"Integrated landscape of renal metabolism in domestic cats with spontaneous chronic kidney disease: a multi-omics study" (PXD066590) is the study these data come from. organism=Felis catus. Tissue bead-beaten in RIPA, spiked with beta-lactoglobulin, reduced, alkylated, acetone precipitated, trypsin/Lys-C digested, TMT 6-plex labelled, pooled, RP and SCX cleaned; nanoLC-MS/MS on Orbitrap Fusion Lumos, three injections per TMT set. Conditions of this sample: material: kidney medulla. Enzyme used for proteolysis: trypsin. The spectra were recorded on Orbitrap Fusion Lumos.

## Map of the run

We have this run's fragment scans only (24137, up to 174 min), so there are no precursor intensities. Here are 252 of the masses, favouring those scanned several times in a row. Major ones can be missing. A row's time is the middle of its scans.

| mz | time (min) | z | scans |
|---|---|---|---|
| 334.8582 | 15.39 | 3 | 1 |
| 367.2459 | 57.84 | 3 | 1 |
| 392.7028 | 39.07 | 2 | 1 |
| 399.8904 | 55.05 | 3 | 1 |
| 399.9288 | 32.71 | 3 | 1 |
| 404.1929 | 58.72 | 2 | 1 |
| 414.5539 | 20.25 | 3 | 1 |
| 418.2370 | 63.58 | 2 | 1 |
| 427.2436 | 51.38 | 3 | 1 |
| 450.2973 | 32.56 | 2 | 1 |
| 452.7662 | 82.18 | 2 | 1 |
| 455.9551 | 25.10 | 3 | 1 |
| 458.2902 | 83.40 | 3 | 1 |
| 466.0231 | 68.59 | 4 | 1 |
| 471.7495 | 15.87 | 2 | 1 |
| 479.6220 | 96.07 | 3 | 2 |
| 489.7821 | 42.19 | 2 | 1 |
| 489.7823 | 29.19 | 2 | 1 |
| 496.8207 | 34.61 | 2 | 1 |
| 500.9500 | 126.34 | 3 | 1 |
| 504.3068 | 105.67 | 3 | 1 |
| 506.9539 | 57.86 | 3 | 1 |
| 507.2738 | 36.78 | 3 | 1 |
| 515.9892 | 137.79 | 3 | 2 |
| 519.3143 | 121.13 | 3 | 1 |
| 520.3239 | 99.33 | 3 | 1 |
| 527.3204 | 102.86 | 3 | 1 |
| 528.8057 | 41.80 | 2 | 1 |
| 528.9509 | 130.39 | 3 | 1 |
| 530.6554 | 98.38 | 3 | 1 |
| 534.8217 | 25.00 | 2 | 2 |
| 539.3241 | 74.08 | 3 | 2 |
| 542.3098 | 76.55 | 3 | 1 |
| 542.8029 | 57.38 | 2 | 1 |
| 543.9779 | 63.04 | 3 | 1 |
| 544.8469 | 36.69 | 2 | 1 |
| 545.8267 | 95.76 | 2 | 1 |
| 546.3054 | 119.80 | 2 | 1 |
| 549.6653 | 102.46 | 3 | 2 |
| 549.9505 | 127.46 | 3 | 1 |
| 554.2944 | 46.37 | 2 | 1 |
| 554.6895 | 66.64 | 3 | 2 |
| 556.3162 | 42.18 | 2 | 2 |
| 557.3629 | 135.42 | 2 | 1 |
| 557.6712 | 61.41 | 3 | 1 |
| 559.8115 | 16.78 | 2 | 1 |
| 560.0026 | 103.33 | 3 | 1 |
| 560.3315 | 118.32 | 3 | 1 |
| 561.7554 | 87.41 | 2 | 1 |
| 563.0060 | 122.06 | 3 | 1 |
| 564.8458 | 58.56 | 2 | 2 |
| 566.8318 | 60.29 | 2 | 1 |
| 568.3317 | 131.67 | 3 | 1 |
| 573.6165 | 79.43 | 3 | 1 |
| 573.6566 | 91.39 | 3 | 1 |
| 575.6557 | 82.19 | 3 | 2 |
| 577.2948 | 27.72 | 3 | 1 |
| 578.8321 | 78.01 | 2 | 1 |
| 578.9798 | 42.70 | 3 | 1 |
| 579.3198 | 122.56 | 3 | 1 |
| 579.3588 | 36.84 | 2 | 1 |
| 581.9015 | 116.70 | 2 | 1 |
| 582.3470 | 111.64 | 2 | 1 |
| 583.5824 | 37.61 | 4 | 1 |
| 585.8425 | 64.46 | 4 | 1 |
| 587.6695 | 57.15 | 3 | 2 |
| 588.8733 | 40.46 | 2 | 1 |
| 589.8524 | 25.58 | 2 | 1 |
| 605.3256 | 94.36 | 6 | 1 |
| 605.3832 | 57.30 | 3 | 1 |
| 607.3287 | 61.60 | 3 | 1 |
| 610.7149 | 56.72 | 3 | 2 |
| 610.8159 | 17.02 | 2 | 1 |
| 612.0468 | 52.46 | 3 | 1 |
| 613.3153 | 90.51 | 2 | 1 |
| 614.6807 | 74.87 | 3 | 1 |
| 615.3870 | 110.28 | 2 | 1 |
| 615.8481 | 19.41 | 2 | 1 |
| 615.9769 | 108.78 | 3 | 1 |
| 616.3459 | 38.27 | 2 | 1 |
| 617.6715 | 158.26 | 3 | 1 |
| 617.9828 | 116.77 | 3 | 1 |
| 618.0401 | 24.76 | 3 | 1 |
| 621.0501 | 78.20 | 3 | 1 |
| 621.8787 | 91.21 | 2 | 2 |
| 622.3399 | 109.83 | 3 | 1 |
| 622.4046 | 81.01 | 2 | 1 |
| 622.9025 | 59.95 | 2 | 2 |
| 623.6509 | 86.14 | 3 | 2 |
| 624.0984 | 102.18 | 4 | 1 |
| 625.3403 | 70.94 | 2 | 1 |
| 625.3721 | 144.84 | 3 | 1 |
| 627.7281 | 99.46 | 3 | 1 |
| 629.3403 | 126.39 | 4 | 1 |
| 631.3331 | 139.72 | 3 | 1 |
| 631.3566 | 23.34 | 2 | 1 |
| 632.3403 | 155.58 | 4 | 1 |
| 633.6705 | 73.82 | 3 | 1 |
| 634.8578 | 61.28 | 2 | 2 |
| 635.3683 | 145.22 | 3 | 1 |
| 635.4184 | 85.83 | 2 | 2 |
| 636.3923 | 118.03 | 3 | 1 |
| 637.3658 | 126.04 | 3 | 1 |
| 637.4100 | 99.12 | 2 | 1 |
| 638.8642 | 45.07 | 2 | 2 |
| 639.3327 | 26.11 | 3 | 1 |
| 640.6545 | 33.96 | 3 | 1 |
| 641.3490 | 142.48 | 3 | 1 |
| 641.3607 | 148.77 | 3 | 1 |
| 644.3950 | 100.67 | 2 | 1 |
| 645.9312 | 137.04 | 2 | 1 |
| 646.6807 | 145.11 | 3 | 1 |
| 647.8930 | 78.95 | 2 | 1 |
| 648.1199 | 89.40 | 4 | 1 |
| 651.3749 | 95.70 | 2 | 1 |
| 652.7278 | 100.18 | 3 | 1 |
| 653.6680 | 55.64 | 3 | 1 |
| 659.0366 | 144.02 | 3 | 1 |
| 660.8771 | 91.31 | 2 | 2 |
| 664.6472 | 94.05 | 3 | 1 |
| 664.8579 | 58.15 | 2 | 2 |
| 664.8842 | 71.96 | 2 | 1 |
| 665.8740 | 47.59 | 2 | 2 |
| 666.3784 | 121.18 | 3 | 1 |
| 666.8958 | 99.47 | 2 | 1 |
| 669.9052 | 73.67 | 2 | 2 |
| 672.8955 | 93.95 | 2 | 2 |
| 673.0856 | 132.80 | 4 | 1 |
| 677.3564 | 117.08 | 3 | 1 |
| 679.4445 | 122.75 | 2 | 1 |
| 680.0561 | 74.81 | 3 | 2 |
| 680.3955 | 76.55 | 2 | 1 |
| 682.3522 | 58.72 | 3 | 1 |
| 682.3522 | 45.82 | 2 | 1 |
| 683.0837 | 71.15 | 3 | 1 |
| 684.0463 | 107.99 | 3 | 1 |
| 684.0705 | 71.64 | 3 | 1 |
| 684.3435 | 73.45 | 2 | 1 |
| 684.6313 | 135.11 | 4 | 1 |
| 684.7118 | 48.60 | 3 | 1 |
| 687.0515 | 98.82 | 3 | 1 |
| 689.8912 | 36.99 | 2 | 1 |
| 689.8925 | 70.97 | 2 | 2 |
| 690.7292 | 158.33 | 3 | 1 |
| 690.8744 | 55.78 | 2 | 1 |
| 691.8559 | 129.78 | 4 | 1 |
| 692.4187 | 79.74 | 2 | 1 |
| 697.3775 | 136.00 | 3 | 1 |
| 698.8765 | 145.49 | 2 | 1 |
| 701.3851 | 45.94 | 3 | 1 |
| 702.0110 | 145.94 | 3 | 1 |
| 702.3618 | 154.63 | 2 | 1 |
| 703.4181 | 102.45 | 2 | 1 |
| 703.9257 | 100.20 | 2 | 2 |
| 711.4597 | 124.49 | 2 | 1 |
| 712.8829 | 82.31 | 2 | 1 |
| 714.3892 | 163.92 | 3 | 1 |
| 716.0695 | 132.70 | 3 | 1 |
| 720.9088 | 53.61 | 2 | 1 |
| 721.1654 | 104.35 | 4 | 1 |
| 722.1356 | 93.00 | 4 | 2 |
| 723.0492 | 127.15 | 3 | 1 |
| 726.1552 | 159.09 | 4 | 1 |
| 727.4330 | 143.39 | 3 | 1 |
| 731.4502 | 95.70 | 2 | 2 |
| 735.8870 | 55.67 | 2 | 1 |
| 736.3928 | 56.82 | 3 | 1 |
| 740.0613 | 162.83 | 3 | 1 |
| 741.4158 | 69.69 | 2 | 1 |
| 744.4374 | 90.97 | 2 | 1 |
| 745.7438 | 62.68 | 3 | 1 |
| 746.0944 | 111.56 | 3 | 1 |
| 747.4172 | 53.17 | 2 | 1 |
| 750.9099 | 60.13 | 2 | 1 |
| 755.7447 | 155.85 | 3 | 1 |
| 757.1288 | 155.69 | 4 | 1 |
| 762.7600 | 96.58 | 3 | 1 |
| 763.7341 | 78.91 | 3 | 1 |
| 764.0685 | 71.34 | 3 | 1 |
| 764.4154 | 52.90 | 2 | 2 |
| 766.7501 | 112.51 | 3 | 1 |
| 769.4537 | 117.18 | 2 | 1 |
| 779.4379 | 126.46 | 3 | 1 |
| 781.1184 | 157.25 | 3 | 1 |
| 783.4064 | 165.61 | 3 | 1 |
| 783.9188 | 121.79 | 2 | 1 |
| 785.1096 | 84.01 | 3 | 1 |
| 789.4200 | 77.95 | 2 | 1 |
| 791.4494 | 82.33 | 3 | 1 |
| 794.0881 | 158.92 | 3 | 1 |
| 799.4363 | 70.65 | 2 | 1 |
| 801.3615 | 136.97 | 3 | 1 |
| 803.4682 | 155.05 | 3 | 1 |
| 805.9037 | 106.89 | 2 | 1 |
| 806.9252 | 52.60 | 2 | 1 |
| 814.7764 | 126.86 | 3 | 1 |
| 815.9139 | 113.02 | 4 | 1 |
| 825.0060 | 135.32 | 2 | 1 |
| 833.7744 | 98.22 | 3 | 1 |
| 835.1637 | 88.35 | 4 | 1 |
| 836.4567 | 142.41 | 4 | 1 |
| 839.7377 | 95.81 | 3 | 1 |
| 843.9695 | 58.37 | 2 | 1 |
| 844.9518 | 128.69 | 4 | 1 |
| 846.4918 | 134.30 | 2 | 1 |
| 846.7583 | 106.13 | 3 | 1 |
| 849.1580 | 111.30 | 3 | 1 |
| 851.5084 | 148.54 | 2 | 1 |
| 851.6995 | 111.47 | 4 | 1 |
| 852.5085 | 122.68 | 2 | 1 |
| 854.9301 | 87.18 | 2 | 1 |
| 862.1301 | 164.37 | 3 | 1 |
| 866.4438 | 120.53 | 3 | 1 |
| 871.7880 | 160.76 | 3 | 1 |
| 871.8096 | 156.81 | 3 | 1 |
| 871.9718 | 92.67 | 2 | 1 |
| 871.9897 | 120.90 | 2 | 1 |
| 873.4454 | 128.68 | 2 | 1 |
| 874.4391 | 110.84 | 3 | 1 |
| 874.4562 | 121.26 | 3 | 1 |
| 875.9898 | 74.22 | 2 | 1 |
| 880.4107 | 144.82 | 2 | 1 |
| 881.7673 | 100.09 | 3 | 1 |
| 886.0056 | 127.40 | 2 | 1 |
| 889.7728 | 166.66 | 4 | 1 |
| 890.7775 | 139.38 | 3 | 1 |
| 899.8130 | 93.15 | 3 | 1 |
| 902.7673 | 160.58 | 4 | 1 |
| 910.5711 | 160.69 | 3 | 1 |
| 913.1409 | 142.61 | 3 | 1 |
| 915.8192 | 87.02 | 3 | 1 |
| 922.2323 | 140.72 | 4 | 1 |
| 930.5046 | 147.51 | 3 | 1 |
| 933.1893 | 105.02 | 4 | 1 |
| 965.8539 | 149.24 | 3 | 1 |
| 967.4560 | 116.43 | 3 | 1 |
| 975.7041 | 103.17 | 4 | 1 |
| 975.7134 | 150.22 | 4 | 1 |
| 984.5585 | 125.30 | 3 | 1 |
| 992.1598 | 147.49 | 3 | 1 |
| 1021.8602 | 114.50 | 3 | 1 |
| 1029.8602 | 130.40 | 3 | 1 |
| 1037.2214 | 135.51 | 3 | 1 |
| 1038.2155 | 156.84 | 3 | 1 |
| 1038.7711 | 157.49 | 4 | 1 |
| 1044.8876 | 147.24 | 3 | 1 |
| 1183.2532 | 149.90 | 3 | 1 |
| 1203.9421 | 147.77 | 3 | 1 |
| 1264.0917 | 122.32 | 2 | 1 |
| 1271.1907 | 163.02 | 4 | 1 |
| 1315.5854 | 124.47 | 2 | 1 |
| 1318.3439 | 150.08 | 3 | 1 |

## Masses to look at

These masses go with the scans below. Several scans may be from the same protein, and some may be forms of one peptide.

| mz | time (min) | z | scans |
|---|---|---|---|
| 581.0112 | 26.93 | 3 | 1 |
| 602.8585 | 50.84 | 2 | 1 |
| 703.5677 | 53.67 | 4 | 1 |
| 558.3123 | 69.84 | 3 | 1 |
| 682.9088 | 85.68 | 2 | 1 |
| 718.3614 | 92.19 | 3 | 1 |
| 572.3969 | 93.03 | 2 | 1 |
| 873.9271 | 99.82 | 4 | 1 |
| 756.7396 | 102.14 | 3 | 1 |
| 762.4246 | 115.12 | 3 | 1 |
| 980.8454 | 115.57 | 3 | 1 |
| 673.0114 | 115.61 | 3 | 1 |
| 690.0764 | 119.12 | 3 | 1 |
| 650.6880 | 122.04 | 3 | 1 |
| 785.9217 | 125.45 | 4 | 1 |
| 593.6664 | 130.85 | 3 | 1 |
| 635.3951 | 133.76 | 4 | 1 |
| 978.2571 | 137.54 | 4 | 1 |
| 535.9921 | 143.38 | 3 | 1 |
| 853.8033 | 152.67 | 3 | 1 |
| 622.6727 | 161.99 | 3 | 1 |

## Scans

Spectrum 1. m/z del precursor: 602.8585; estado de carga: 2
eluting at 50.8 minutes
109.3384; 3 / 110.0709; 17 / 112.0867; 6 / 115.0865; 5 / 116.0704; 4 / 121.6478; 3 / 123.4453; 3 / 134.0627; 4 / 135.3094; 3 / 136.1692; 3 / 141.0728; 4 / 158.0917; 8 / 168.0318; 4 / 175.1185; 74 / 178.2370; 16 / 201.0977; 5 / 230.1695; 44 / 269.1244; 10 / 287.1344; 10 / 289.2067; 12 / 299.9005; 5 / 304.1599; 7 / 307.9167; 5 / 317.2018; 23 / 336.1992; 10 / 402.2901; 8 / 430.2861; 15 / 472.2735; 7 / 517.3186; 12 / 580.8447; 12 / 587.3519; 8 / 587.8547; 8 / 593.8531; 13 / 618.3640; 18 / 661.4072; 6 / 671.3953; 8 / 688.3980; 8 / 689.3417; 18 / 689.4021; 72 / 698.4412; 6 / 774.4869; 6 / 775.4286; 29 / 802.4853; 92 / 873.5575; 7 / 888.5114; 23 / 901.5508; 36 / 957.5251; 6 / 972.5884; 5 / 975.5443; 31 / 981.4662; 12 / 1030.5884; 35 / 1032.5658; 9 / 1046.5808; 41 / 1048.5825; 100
Interpreted peaks: 175.1185: y1; 304.1599: y2; 587.3519: y5; 688.3980: y6; 775.4286: y7; 888.5114: y8; 317.2018: b1; 430.2861: b2; 517.3186: b3; 618.3640: b4; 689.4021: b5; 802.4853: b6; 901.5508: b7; 1030.5884: b8; 158.0917: y1-NH3; 287.1344: y2-NH3; 671.3953: b5-H2O; 289.2067: a1; 402.2901: a2; 661.4072: a5; 774.4869: a6; 873.5575: a7; 593.8531: p-H2O²⁺; 112.0867: Imm-R-NH3; 230.1695: tag ion
Best match: (tmt)-SISTALVER
Conf.: almost certain, 99%

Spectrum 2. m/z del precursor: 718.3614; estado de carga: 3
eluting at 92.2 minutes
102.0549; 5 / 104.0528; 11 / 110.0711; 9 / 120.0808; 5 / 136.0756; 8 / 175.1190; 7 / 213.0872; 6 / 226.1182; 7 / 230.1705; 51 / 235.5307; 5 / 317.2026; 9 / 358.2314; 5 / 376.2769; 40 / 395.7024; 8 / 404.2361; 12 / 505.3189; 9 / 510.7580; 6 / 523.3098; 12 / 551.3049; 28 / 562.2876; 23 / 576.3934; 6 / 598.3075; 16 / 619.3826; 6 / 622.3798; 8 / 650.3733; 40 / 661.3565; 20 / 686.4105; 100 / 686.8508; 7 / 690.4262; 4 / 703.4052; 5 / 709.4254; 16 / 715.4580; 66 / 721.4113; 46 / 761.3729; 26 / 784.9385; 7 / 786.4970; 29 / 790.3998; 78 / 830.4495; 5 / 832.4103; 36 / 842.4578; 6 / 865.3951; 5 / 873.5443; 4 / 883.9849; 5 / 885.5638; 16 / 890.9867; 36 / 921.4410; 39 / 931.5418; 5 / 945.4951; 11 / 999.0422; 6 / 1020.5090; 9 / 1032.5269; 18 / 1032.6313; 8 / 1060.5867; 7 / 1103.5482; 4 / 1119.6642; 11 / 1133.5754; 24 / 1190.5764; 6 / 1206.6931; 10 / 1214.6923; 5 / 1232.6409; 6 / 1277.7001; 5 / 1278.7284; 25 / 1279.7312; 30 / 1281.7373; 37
Interpreted peaks: 175.1190: y1; 598.3075: y5; 761.3729: y6; 832.4103: y7; 945.4951: y8; 1032.5269: y9; 1133.5754: y10; 1232.6409: y11; 562.2876: b3; 661.3565: b4; 790.3998: b5; 921.4410: b6; 1020.5090: b7; 1103.5482: b8-H2O; 1190.5764: b9-H2O; 102.0549: Imm-E; 104.0528: Imm-M; 110.0711: Imm-H; 136.0756: Imm-Y; 230.1705: tag ion
Best match: (tmt)-ATC(cam)VEMVTSLAYTQHGR
Conf.: almost certain, 99%

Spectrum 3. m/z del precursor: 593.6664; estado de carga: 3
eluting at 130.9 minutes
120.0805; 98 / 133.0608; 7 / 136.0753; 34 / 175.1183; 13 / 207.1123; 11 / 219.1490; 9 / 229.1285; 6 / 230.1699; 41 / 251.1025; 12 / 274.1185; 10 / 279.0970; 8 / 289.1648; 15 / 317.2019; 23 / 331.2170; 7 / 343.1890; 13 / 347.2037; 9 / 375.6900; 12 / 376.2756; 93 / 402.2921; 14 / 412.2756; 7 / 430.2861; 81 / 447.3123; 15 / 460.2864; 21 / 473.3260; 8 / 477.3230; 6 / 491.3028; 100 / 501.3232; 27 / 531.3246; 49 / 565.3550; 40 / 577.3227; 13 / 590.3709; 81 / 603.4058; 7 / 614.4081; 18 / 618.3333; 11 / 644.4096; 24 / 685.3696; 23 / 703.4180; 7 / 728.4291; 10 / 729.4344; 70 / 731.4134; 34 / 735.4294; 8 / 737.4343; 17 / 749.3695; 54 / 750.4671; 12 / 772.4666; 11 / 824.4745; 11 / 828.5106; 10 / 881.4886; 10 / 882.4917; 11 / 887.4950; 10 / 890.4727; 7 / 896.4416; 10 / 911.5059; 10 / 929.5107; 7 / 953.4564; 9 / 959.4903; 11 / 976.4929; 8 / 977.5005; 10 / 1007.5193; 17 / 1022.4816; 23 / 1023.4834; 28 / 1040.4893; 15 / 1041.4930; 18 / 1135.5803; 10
Interpreted peaks: 175.1183: y1; 347.2037: y3; 460.2864: y4; 531.3246: y5; 644.4096: y6; 772.4666: y7; 887.4950: y8; 331.2170: b1; 501.3232: b3; 614.4081: b4; 729.4344: b5; 1007.5193: b7; 1135.5803: b8; 229.1285: y2-NH3; 473.3260: a3; 136.0753: Imm-Y; 230.1699: tag ion
Best match: (tmt)-TGLIDYDQLALTAR
Conf.: almost certain, 99%
Further peaks fit a co-eluting peptide: (tmt)-TVM(ox)GDFGSFVDK(tmt) (3+, m/z 592.98): 376.2756: y1; 430.2861: b2; 491.3028: y2; 577.3227: b3; 590.3709: y3; 737.4343: y4; 749.3695: b5; 824.4745: y5; 881.4886: y6; 896.4416: b6; 953.4564: b7; 1040.4893: b8

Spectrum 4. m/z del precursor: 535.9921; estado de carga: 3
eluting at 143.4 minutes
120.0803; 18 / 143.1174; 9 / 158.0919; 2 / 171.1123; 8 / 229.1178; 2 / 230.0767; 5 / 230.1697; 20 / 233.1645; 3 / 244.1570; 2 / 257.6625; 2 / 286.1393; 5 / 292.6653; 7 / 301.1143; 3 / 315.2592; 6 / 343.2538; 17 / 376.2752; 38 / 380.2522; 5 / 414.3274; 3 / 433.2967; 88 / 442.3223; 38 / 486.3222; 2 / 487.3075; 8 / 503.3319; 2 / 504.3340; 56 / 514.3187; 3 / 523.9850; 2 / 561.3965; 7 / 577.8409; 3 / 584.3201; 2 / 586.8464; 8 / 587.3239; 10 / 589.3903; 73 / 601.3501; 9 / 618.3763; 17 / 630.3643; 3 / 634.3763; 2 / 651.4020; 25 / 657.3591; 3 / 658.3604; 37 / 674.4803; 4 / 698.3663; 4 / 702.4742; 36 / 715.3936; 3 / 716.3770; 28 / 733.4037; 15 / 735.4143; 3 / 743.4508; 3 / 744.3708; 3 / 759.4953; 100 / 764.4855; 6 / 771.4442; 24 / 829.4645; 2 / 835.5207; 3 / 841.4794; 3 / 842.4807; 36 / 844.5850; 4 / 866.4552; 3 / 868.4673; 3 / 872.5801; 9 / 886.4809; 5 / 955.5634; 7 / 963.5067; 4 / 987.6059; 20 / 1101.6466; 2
Interpreted peaks: 376.2752: y1; 504.3340: y2; 651.4020: y3; 764.4855: y4; 835.5207: y5; 587.3239: b3; 658.3604: b4; 771.4442: b5; 842.4807: b6; 955.5634: b7; 486.3222: y2-H2O; 487.3075: y2-NH3; 244.1570: y2-NH3²⁺; 634.3763: y3-NH3; 630.3643: y9-H2O²⁺; 743.4508: a5; 120.0803: Imm-F; 230.1697: tag ion
Best match: (tmt)-VEEAIALFQK(tmt)
Conf.: almost certain, 99%
Further peaks fit a co-eluting peptide: (tmt)-LVFLGLDNAGK(tmt) (3+, m/z 535.66): 433.2967: y2; 442.3223: b2; 589.3903: b3; 618.3763: y4; 702.4742: b4; 733.4037: y5; 759.4953: b5; 872.5801: b6; 987.6059: b7; 1101.6466: b8

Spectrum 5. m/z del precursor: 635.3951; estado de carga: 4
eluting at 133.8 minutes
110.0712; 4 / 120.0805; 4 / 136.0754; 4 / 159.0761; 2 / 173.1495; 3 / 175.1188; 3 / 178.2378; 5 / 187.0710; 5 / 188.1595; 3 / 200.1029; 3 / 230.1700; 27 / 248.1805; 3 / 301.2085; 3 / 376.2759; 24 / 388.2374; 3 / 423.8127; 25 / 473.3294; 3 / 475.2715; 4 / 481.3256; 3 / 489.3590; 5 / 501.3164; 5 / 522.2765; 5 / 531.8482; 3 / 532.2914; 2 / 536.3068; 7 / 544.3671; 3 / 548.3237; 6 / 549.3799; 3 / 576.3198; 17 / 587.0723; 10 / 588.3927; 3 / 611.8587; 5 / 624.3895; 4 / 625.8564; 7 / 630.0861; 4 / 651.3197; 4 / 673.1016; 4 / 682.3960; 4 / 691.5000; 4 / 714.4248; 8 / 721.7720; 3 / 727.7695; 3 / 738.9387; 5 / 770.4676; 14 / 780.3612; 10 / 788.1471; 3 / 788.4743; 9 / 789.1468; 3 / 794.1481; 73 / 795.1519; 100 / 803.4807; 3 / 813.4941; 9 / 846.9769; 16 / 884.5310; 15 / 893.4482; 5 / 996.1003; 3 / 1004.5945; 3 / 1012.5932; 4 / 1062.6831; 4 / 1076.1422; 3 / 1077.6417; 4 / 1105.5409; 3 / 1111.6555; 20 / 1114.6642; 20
Interpreted peaks: 376.2759: y1; 489.3590: y2; 423.8127: y3²⁺; 481.3256: y4²⁺; 1062.6831: y5; 531.8482: y5²⁺; 588.3927: y6²⁺; 549.3799: y8³⁺; 587.0723: y9³⁺; 630.0861: y10³⁺; 673.1016: y11³⁺; 522.2765: b2; 651.3197: b3; 780.3612: b4; 893.4482: b5; 625.8564: b6²⁺; 682.3960: b7²⁺; 738.9387: b8²⁺; 846.9769: b10²⁺; 721.7720: b12³⁺; 136.0754: Imm-Y; 230.1700: tag ion
Best match: (tmt)-YEEEIK(tmt)ILTDK(tmt)LK(tmt)
Conf.: almost certain, 99%

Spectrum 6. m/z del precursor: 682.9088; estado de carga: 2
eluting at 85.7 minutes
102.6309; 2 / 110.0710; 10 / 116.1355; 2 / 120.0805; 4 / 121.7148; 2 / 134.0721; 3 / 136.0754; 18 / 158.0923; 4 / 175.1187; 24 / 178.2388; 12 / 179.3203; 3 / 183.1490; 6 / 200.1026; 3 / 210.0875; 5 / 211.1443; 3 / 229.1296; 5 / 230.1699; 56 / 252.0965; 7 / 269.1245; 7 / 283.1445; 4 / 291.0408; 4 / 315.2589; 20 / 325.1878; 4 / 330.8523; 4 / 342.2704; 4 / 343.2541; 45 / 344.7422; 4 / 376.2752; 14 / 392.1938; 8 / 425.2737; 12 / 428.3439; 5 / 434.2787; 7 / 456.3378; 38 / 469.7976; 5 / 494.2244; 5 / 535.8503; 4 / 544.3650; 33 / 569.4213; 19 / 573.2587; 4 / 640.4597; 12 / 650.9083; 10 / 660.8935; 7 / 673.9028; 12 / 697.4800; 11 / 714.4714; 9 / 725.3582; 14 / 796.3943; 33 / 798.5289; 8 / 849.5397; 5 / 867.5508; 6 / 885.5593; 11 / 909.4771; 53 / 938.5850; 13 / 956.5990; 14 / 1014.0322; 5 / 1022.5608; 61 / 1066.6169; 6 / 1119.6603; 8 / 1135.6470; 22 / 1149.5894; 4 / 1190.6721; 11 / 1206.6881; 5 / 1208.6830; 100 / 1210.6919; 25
Interpreted peaks: 175.1187: y1; 725.3582: y7; 796.3943: y8; 909.4771: y9; 1022.5608: y10; 343.2541: b1; 456.3378: b2; 569.4213: b3; 640.4597: b4; 697.4800: b5; 798.5289: b6; 885.5593: b7; 956.5990: b8; 1119.6603: b9; 158.0923: y1-NH3; 229.1296: y2-NH3; 392.1938: y3-NH3; 867.5508: b7-H2O; 938.5850: b8-H2O; 315.2589: a1; 428.3439: a2; 673.9028: p-H2O²⁺; 136.0754: Imm-Y; 230.1699: tag ion
Best match: (tmt)-LIIAGTSAYAR
Conf.: almost certain, 99%

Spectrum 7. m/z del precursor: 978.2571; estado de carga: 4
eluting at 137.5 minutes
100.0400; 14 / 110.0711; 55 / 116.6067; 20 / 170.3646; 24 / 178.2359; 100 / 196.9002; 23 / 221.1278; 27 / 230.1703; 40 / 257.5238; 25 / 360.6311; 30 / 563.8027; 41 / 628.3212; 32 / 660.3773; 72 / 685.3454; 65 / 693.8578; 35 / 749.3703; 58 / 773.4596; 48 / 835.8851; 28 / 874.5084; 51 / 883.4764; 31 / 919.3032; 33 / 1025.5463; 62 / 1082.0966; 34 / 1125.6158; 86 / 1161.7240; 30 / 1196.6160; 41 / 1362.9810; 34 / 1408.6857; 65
Interpreted peaks: 1196.6160: y10; 1408.6857: y12; 883.4764: y13²⁺; 1025.5463: y16²⁺; 1082.0966: y17²⁺; 1125.6158: y18²⁺; 660.3773: b4; 773.4596: b5; 874.5084: b6; 563.8027: b8²⁺; 628.3212: b9²⁺; 685.3454: b10²⁺; 749.3703: b11²⁺; 110.0711: Imm-H; 230.1703: tag ion
Best match: (tmt)-TTIDLTHDENQYSIGNLK(tmt)PDTEYEVSLISR
Conf.: highly likely, 90%

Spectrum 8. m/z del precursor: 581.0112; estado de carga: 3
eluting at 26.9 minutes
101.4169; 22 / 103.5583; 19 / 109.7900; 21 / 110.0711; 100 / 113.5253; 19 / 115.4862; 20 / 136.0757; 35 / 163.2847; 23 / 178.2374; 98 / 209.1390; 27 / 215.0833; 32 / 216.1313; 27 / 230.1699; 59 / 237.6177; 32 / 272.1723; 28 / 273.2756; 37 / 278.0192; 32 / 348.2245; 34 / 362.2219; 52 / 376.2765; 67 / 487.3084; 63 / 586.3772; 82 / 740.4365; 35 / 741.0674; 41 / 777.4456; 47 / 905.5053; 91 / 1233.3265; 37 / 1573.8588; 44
Interpreted peaks: 376.2765: y1; 777.4456: y5; 905.5053: y7; 487.3084: b2; 586.3772: b3; 362.2219: b4²⁺; 110.0711: Imm-H; 230.1699: tag ion
Best match: K(tmt)EVHLGAC(cam)GALK(tmt)
Conf.: about even, 60%
Other candidates: (tmt)-KEVHLGAC(cam)GALK(tmt) (less likely, 30%)

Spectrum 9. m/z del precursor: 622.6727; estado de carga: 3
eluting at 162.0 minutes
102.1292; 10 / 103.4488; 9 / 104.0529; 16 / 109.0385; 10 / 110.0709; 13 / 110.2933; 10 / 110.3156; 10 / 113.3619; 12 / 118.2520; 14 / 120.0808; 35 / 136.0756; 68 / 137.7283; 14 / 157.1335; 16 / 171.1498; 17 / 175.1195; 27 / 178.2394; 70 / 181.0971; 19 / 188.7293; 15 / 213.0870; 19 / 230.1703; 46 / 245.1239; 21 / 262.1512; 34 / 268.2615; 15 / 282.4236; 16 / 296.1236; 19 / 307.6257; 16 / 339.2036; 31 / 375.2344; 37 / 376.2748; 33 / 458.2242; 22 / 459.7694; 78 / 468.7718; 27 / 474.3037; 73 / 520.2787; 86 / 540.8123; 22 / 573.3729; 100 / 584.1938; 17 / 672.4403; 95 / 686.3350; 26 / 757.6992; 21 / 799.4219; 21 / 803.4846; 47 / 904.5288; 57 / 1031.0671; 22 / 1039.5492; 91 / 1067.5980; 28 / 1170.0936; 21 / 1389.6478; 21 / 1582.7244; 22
Interpreted peaks: 175.1195: y1; 262.1512: y2; 375.2344: y3; 474.3037: y4; 573.3729: y5; 672.4403: y6; 803.4846: y7; 904.5288: y8; 1067.5980: y9; 458.2242: b5; 686.3350: b7; 799.4219: b8; 245.1239: y2-NH3; 157.1335: a2; 104.0529: Imm-M; 136.0756: Imm-Y
Best match: LADSAIDLYTMVVVLSR
Conf.: almost certain, 99%

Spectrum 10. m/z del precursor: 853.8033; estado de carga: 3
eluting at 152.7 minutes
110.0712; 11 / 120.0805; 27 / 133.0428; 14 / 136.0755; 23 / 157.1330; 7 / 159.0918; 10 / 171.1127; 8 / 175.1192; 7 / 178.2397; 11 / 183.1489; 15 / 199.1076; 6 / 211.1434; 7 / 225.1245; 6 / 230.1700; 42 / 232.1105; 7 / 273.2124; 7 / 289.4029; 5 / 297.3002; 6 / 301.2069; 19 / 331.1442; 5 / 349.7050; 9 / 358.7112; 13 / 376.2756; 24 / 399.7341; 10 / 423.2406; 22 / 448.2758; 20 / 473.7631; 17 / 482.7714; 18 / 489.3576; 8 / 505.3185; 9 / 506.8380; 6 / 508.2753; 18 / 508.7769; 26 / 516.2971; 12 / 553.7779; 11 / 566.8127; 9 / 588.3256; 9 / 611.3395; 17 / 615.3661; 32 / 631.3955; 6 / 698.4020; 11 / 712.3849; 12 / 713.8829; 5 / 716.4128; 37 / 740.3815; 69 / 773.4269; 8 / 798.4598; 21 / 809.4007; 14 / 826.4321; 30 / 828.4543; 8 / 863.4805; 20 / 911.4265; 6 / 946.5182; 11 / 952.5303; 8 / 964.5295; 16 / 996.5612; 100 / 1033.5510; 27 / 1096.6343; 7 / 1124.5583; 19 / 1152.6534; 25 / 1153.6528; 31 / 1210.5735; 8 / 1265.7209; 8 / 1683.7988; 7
Interpreted peaks: 175.1192: y1; 588.3256: y4; 798.4598: y6; 399.7341: y6²⁺; 996.5612: y8; 1152.6534: y10; 516.2971: b3; 615.3661: b4; 716.4128: b5; 863.4805: b6; 964.5295: b7; 1124.5583: b8; 698.4020: b5-H2O; 946.5182: b7-H2O; 331.1442: internal-C(cam)VA; 120.0805: Imm-F; 133.0428: Imm-C(cam); 159.0918: Imm-W; 230.1700: tag ion; 1153.6528: y10 isotope
Best match: (tmt)-GQTVTFTC(cam)VAIGVPTPIINWR
Conf.: almost certain, 99%

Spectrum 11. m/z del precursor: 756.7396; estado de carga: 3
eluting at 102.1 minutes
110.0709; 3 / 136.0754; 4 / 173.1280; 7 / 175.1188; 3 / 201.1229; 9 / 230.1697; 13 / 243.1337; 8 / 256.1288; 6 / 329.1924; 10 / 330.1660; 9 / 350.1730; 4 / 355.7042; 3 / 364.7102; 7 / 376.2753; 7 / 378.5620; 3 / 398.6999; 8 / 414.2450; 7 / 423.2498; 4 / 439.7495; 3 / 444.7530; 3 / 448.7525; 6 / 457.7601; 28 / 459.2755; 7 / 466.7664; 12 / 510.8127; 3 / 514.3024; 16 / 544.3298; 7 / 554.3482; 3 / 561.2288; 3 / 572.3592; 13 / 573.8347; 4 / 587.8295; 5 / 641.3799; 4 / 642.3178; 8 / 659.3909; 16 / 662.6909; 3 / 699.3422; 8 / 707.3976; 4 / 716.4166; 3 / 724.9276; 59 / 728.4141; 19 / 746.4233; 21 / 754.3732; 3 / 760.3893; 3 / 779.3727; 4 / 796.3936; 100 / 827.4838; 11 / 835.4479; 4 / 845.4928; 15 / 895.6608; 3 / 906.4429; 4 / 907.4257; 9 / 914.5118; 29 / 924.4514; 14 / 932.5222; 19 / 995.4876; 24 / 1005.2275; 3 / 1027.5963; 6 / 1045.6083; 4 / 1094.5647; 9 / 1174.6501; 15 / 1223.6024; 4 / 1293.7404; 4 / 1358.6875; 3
Interpreted peaks: 175.1188: y1; 329.1924: y3; 642.3178: y6; 699.3422: y7; 350.1730: y7²⁺; 796.3936: y8; 398.6999: y8²⁺; 924.4514: y9; 995.4876: y10; 1094.5647: y11; 1223.6024: y12; 459.2755: b3; 572.3592: b4; 659.3909: b5; 746.4233: b6; 845.4928: b7; 932.5222: b8; 1045.6083: b9; 1174.6501: b10; 779.3727: y8-NH3; 906.4429: y9-H2O; 907.4257: y9-NH3; 554.3482: b4-H2O; 641.3799: b5-H2O; 728.4141: b6-H2O; 827.4838: b7-H2O; 914.5118: b8-H2O; 1027.5963: b9-H2O; 173.1280: internal-SI-CO; 201.1229: internal-SI; 243.1337: internal-LE; 330.1660: internal-SLE; 230.1697: tag ion
Best match: (tmt)-AASISSVSLEVAQPGPSEGPR
Conf.: almost certain, 99%

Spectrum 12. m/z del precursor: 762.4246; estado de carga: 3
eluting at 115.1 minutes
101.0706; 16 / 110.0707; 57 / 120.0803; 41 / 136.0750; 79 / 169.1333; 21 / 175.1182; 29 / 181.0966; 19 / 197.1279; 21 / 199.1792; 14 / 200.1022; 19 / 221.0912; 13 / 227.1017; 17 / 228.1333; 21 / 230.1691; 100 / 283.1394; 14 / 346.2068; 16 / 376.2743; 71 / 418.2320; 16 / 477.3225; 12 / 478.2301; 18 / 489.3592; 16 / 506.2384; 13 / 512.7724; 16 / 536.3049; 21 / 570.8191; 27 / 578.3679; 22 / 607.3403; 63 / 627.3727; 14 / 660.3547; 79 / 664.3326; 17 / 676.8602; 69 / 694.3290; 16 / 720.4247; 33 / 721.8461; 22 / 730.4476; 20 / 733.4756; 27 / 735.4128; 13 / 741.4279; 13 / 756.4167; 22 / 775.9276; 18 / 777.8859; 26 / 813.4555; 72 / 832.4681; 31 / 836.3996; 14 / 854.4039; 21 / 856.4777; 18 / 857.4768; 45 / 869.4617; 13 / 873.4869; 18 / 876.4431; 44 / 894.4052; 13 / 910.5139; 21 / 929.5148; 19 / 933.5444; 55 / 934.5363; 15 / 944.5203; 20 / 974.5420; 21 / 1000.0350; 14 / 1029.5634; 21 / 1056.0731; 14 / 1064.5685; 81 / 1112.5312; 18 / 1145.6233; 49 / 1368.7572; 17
Interpreted peaks: 175.1182: y1; 735.4128: y7; 933.5444: y9; 1145.6233: y11; 813.4555: y15²⁺; 1000.0350: y18²⁺; 418.2320: b2; 660.3547: b4; 856.4777: b6; 570.8191: b8²⁺; 676.8602: b10²⁺; 775.9276: b12²⁺; 832.4681: b13²⁺; 910.5139: b15²⁺; 974.5420: b17²⁺; 1056.0731: b18²⁺; 506.2384: y5-NH3; 869.4617: y16-NH3²⁺; 873.4869: b14-NH3²⁺; 756.4167: p-H2O³⁺; 228.1333: internal-VGA; 101.0706: Imm-Q; 136.0750: Imm-Y; 230.1691: tag ion
Best match: (tmt)-GMLEPVQRPDVVLVGAGYR
Conf.: almost certain, 99%

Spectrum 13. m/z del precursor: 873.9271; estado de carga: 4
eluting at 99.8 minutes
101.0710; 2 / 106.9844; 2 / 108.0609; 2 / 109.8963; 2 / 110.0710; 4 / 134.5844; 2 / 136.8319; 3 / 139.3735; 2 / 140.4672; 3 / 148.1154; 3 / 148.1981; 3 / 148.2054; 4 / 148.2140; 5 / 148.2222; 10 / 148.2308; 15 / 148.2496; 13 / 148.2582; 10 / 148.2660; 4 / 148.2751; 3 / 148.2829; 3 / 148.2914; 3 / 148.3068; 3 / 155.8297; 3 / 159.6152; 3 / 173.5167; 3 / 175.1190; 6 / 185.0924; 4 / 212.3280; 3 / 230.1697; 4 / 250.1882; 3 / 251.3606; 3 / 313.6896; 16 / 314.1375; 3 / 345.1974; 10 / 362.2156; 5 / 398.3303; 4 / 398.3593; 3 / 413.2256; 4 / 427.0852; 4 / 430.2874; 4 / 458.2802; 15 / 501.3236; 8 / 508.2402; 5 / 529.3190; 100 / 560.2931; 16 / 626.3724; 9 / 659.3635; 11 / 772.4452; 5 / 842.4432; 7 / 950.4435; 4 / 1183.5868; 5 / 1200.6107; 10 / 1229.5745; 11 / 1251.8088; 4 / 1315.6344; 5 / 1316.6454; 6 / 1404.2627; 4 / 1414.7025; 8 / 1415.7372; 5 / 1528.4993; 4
Interpreted peaks: 175.1190: y1; 413.2256: y3; 560.2931: y4; 659.3635: y5; 772.4452: y6; 1200.6107: y10; 1315.6344: y11; 1414.7025: y12; 345.1974: b1; 458.2802: b2; 529.3190: b3; 626.3724: b4; 1183.5868: y10-NH3; 430.2874: a2; 501.3236: a3; 185.0924: internal-PS; 508.2402: internal-PPPSE; 101.0710: Imm-Q; 110.0710: Imm-H; 230.1697: tag ion; 1316.6454: y11 isotope
Best match: (tmt)-DLAPPPSEPSESFQEHTVDGENQIVFTHR
Conf.: highly likely, 90%

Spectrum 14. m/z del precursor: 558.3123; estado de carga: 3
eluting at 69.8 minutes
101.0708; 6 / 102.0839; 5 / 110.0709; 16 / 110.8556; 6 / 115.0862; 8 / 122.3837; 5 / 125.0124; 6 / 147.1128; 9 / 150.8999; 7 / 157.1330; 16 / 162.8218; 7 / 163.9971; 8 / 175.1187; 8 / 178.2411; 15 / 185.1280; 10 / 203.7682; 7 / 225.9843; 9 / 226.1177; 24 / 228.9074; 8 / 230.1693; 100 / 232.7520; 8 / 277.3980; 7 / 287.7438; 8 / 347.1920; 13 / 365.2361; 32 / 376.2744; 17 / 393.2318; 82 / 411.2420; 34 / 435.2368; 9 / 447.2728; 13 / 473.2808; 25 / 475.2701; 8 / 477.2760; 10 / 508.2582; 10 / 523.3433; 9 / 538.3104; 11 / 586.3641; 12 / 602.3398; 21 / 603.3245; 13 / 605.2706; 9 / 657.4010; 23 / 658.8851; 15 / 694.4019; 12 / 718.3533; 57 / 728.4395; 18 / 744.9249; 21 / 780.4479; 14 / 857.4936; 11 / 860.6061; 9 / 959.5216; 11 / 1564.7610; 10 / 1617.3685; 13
Interpreted peaks: 175.1187: y1; 473.2808: y5; 586.3641: y6; 657.4010: y7; 728.4395: y8; 477.2760: y10²⁺; 475.2701: b3; 603.3245: b4; 718.3533: b5; 447.2728: a3; 101.0708: Imm-Q; 230.1693: tag ion
Best match: (tmt)-SSAQDPQAALGALGR selected as M+2
Conf.: highly likely, 90%

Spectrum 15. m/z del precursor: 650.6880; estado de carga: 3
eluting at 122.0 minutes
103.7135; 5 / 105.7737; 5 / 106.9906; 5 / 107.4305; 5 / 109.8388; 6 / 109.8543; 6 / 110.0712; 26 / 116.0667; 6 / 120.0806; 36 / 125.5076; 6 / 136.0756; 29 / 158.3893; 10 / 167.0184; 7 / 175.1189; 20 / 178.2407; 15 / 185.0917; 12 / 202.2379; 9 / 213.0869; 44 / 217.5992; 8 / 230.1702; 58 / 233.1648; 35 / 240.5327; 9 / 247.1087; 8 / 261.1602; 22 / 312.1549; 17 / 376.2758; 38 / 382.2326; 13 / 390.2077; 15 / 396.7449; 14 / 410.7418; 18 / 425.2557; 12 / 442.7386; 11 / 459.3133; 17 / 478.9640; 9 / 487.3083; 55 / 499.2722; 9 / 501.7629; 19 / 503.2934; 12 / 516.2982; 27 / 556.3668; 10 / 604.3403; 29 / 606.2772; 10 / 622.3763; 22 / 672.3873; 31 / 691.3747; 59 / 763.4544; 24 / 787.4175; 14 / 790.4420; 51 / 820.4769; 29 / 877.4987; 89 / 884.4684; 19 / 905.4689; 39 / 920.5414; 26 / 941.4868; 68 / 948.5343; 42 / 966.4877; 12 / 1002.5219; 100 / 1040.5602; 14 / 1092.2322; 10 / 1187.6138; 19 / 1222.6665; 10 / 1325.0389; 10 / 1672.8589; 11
Interpreted peaks: 175.1189: y1; 390.2077: y4; 503.2934: y5; 604.3403: y6; 691.3747: y7; 790.4420: y8; 905.4689: y9; 1002.5219: y10; 501.7629: y10²⁺; 487.3083: b3; 763.4544: b5; 820.4769: b6; 877.4987: b7; 948.5343: b8; 459.3133: a3; 920.5414: a8; 185.0917: internal-PD-CO; 213.0869: internal-PD; 312.1549: internal-PDV; 136.0756: Imm-Y; 230.1702: tag ion
Best match: (tmt)-GSIYIGGAPDVSTLTGGR
Conf.: almost certain, 99%

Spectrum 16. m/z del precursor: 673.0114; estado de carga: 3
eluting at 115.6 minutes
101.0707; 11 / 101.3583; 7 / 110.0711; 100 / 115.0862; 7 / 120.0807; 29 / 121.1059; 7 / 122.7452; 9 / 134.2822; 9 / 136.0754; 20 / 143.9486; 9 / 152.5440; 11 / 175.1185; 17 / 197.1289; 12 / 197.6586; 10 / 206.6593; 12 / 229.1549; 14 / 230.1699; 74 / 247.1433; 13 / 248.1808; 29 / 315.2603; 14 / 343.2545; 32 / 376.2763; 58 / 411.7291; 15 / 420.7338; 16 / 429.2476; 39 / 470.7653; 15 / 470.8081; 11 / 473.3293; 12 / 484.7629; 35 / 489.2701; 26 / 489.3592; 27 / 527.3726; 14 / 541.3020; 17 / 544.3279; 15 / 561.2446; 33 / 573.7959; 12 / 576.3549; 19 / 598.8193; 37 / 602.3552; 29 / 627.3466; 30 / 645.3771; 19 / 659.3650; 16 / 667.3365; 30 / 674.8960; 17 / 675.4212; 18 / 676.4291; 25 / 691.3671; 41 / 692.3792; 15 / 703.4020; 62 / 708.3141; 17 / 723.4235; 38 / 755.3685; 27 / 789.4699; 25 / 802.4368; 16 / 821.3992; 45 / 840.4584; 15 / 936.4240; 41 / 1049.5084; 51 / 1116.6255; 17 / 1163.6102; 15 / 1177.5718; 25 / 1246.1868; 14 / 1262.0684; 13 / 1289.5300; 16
Interpreted peaks: 175.1185: y1; 561.2446: y4; 708.3141: y5; 821.3992: y6; 936.4240: y7; 1049.5084: y8; 1177.5718: y9; 489.2701: b2; 602.3552: b3; 703.4020: b4; 840.4584: b5; 420.7338: b5²⁺; 484.7629: b6²⁺; 541.3020: b7²⁺; 598.8193: b8²⁺; 411.7291: b5-H2O²⁺; 667.3365: p-NH3³⁺; 101.0707: Imm-Q; 110.0711: Imm-H; 120.0807: Imm-F; 230.1699: tag ion
Best match: (tmt)-MQLTHQLDLFPEC(cam)R
Conf.: almost certain, 99%

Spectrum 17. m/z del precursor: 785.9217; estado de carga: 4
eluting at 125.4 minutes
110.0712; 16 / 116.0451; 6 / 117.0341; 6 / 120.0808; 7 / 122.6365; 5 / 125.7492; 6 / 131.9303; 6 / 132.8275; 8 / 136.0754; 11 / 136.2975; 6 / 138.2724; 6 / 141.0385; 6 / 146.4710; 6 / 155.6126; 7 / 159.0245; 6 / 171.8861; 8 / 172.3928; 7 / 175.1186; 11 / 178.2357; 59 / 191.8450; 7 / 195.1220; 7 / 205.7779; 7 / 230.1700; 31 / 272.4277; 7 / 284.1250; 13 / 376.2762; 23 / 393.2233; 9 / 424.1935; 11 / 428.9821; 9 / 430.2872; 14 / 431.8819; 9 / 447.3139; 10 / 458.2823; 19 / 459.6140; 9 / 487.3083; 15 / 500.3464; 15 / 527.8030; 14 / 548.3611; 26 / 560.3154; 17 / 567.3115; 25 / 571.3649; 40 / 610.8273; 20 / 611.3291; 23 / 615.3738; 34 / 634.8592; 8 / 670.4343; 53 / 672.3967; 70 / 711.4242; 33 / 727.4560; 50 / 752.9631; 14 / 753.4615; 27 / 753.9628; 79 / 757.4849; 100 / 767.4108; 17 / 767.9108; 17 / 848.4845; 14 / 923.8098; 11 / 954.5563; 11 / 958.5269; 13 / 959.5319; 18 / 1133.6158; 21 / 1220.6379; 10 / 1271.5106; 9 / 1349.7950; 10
Interpreted peaks: 376.2762: y1; 447.3139: y2; 548.3611: y3; 711.4242: y4; 848.4845: y5; 1133.6158: y8; 567.3115: y8²⁺; 1220.6379: y9; 610.8273: y9²⁺; 767.4108: y12²⁺; 458.2823: b2; 571.3649: b3; 670.4343: b4; 727.4560: b5; 430.2872: a2; 284.1250: internal-GPE; 110.0712: Imm-H; 136.0754: Imm-Y; 230.1700: tag ion; 611.3291: y9²⁺ isotope; 767.9108: y12²⁺ isotope
Best match: (tmt)-EVIVGPETTSYSLAELSPSTHYTAK(tmt) selected as M+2
Conf.: almost certain, 99%

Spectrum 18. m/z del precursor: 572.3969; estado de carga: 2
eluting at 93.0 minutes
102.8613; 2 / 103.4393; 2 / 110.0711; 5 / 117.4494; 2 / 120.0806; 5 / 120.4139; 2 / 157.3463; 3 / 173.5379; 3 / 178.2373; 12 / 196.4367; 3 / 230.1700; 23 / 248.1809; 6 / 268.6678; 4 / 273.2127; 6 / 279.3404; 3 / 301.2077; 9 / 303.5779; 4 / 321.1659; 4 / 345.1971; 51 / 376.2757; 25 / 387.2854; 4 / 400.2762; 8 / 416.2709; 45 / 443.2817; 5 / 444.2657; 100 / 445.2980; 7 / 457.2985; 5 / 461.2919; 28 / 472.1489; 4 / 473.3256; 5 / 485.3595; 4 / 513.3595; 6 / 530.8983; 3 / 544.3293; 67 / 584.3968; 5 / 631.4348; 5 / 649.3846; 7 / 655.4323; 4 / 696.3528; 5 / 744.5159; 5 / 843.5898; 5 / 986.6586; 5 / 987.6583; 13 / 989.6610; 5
Interpreted peaks: 376.2757: y1; 631.4348: y4; 744.5159: y5; 843.5898: y6; 301.2077: b1; 400.2762: b2; 513.3595: b3; 584.3968: b4; 655.4323: b5; 273.2127: a1; 485.3595: a3; 230.1700: tag ion
Best match: (tmt)-AVLAALK(tmt)
Conf.: almost certain, 99%

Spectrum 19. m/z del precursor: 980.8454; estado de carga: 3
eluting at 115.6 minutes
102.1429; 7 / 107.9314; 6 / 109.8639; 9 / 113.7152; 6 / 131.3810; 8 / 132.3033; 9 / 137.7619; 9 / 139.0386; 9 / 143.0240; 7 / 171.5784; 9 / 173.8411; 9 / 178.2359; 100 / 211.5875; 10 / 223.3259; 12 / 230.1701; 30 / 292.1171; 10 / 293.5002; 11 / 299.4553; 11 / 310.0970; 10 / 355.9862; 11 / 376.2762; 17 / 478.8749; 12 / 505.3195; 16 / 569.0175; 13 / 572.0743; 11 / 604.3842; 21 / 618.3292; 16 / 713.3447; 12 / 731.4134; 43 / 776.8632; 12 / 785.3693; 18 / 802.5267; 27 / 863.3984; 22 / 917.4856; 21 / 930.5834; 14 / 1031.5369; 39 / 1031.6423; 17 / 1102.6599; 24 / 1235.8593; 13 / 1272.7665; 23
Interpreted peaks: 376.2762: y1; 505.3195: y2; 604.3842: y3; 802.5267: y5; 930.5834: y6; 1102.6599: y8; 1272.7665: y10; 618.3292: b4; 731.4134: b5; 917.4856: b6; 1031.5369: b7; 863.3984: b14²⁺; 230.1701: tag ion
Best match: (tmt)-GETTLWNPGC(cam)DHAGIATQVVVEK(tmt)
Conf.: almost certain, 99%

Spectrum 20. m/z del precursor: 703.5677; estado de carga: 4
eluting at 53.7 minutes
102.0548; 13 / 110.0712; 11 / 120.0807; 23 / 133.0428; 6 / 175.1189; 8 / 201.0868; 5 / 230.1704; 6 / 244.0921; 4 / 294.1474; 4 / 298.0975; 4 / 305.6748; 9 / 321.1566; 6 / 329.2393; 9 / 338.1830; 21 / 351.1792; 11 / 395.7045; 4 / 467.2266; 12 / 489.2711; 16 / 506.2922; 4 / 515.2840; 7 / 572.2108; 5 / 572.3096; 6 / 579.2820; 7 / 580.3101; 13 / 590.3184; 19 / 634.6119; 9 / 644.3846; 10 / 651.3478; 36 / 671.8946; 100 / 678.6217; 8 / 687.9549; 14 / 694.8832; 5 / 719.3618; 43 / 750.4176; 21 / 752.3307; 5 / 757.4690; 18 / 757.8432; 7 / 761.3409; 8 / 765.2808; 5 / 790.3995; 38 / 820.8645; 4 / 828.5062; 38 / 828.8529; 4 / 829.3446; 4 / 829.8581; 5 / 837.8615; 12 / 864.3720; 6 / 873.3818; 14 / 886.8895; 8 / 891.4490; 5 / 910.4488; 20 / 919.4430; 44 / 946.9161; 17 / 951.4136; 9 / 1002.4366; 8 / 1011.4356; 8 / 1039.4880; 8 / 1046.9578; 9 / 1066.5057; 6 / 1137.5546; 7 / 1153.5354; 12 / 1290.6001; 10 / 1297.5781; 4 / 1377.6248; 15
Interpreted peaks: 175.1189: y1; 338.1830: y2; 467.2266: y3; 580.3101: y4; 651.3478: y5; 750.4176: y6; 910.4488: y7; 1039.4880: y8; 1153.5354: y9; 1290.6001: y10; 1377.6248: y11; 757.8432: y12²⁺; 837.8615: y13²⁺; 873.3818: y14²⁺; 946.9161: y15²⁺; 1011.4356: y16²⁺; 1046.9578: y17²⁺; 329.2393: b1; 489.2711: b2; 590.3184: b3; 719.3618: b4; 790.3995: b5; 919.4430: b6; 1066.5057: b7; 1137.5546: b8; 1297.5781: b9; 761.3409: b11²⁺; 886.8895: b13²⁺; 951.4136: b14²⁺; 634.6119: b14³⁺; 687.9549: b15³⁺; 321.1566: y2-NH3; 828.8529: y13-H2O²⁺; 829.3446: y13-NH3²⁺; 864.3720: y14-H2O²⁺; 1002.4366: y16-H2O²⁺; 572.3096: b3-H2O; 752.3307: b11-H2O²⁺; 820.8645: b12-H2O²⁺; 891.4490: a6; 201.0868: internal-EA; 244.0921: internal-NE; 298.0975: internal-C(cam)H; 102.0548: Imm-E; 110.0712: Imm-H; 120.0807: Imm-F; 133.0428: Imm-C(cam); 230.1704: tag ion
Best match: (tmt)-VC(cam)TEAEFAC(cam)HSHNEC(cam)VALEYR
Conf.: almost certain, 99%

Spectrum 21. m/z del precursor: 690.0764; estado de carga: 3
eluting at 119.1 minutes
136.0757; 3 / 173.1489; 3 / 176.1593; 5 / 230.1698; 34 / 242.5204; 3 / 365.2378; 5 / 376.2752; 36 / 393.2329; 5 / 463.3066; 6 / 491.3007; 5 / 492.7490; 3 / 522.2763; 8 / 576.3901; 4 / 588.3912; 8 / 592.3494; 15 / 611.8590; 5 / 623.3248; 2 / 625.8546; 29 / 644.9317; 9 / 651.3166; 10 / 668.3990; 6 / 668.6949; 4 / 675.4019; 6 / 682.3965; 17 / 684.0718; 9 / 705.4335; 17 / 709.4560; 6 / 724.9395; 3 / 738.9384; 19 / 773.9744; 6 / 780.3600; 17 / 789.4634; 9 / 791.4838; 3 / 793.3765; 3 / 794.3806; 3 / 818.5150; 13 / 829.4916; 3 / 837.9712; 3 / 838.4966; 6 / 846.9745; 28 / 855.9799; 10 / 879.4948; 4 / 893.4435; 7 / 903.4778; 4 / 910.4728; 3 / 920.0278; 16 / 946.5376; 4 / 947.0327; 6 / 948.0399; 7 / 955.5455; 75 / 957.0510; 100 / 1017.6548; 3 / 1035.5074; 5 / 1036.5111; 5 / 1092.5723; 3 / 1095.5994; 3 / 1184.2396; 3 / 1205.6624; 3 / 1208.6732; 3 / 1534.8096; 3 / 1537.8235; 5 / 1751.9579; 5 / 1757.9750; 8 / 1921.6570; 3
Compared with scan 5, this peptide measures about 470.34 Da lighter. Shared peaks include scan 5's b3, b4, b5, b6²⁺, b7²⁺, b8²⁺, b10²⁺ and y1. Moved by the same mass: that scan's y5 to 592.3494 (y3 here).
Interpreted peaks: 376.2752: y1; 491.3007: y2; 592.3494: y3; 705.4335: y4; 818.5150: y5; 588.3912: y6²⁺; 644.9317: y7²⁺; 709.4560: y8²⁺; 773.9744: y9²⁺; 838.4966: y10²⁺; 393.2329: b1; 522.2763: b2; 651.3166: b3; 780.3600: b4; 893.4435: b5; 625.8546: b6²⁺; 682.3965: b7²⁺; 738.9384: b8²⁺; 789.4634: b9²⁺; 846.9745: b10²⁺; 829.4916: y10-H2O²⁺; 837.9712: b10-H2O²⁺; 365.2378: a1; 623.3248: a3; 684.0718: p-H2O³⁺; 136.0757: Imm-Y; 230.1698: tag ion
Best match: (tmt)-YEEEIK(tmt)ILTDK(tmt)
Conf.: almost certain, 99%

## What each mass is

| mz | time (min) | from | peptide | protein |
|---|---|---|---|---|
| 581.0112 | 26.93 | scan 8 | K(tmt)EVHLGAC(cam)GALK(tmt) (site uncertain) | CTNND1 |
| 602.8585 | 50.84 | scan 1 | (tmt)-SISTALVER | ACADVL |
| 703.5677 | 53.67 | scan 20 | (tmt)-VC(cam)TEAEFAC(cam)HSHNEC(cam)VALEYR | HSPG2 |
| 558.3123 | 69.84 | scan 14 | (tmt)-SSAQDPQAALGALGR selected as M+2 | VARS1 |
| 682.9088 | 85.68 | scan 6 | (tmt)-LIIAGTSAYAR | SHMT2 |
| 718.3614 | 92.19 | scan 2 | (tmt)-ATC(cam)VEMVTSLAYTQHGR | PSMD5 |
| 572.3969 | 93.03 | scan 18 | (tmt)-AVLAALK(tmt) | VARS1 |
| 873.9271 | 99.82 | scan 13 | (tmt)-DLAPPPSEPSESFQEHTVDGENQIVFTHR | TNC |
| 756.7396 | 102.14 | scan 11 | (tmt)-AASISSVSLEVAQPGPSEGPR | HSPG2 |
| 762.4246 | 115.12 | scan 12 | (tmt)-GMLEPVQRPDVVLVGAGYR | HSPG2 |
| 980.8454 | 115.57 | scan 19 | (tmt)-GETTLWNPGC(cam)DHAGIATQVVVEK(tmt) | VARS1 |
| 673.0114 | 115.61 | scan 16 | (tmt)-MQLTHQLDLFPEC(cam)R | TPRKB |
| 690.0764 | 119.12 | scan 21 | (tmt)-YEEEIK(tmt)ILTDK(tmt) | TPM3 |
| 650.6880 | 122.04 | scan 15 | (tmt)-GSIYIGGAPDVSTLTGGR | HSPG2 |
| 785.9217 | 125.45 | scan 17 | (tmt)-EVIVGPETTSYSLAELSPSTHYTAK(tmt) selected as M+2 | TNC |
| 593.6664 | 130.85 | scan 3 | (tmt)-TGLIDYDQLALTAR | SHMT2 |
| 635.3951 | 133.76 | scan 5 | (tmt)-YEEEIK(tmt)ILTDK(tmt)LK(tmt) | TPM3 |
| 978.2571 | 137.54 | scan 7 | (tmt)-TTIDLTHDENQYSIGNLK(tmt)PDTEYEVSLISR | TNC |
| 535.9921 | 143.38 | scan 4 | (tmt)-VEEAIALFQK(tmt) | VARS1 |
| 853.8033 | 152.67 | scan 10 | (tmt)-GQTVTFTC(cam)VAIGVPTPIINWR | HSPG2 |
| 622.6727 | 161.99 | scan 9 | LADSAIDLYTMVVVLSR | ACADVL |

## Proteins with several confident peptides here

- Scans 1 and 9: 2 peptides of Very long-chain specific acyl-CoA dehydrogenase, mitochondrial (ACADVL, A0ABI7XMS7). These scans cover residues 568-584 and 636-644 of its 655 residues.
- Scans 3 and 6: 2 peptides of Serine hydroxymethyltransferase (SHMT2, A0ABI7YGU1). These scans cover residues 529-542 and 548-558 of its 832 residues.
- Scans 4, 14, 18 and 19: 4 peptides of Valine--tRNA ligase (VARS1, A0ABI7Y7N7). These scans cover residues 123-137, 373-395, 640-646 and 1254-1263 of its 1265 residues.
- Scans 5 and 21: 2 peptides of Tropomyosin 3 (TPM3, A0ABI7ZJF8). These scans cover residues 185-197 of its 248 residues.
- Scans 7, 13 and 17: 3 peptides of Tenascin C (TNC, A0ABI7X4E5). These scans cover residues 75-103, 847-876 and 2021-2045 of its 2292 residues.
- Scans 10, 11, 12, 15 and 20: 5 peptides of Heparan sulfate proteoglycan 2 (HSPG2, A0ABI8AJ26). These scans cover residues 193-213, 416-436, 620-638, 1498-1518 and 4341-4358 of its 4402 residues.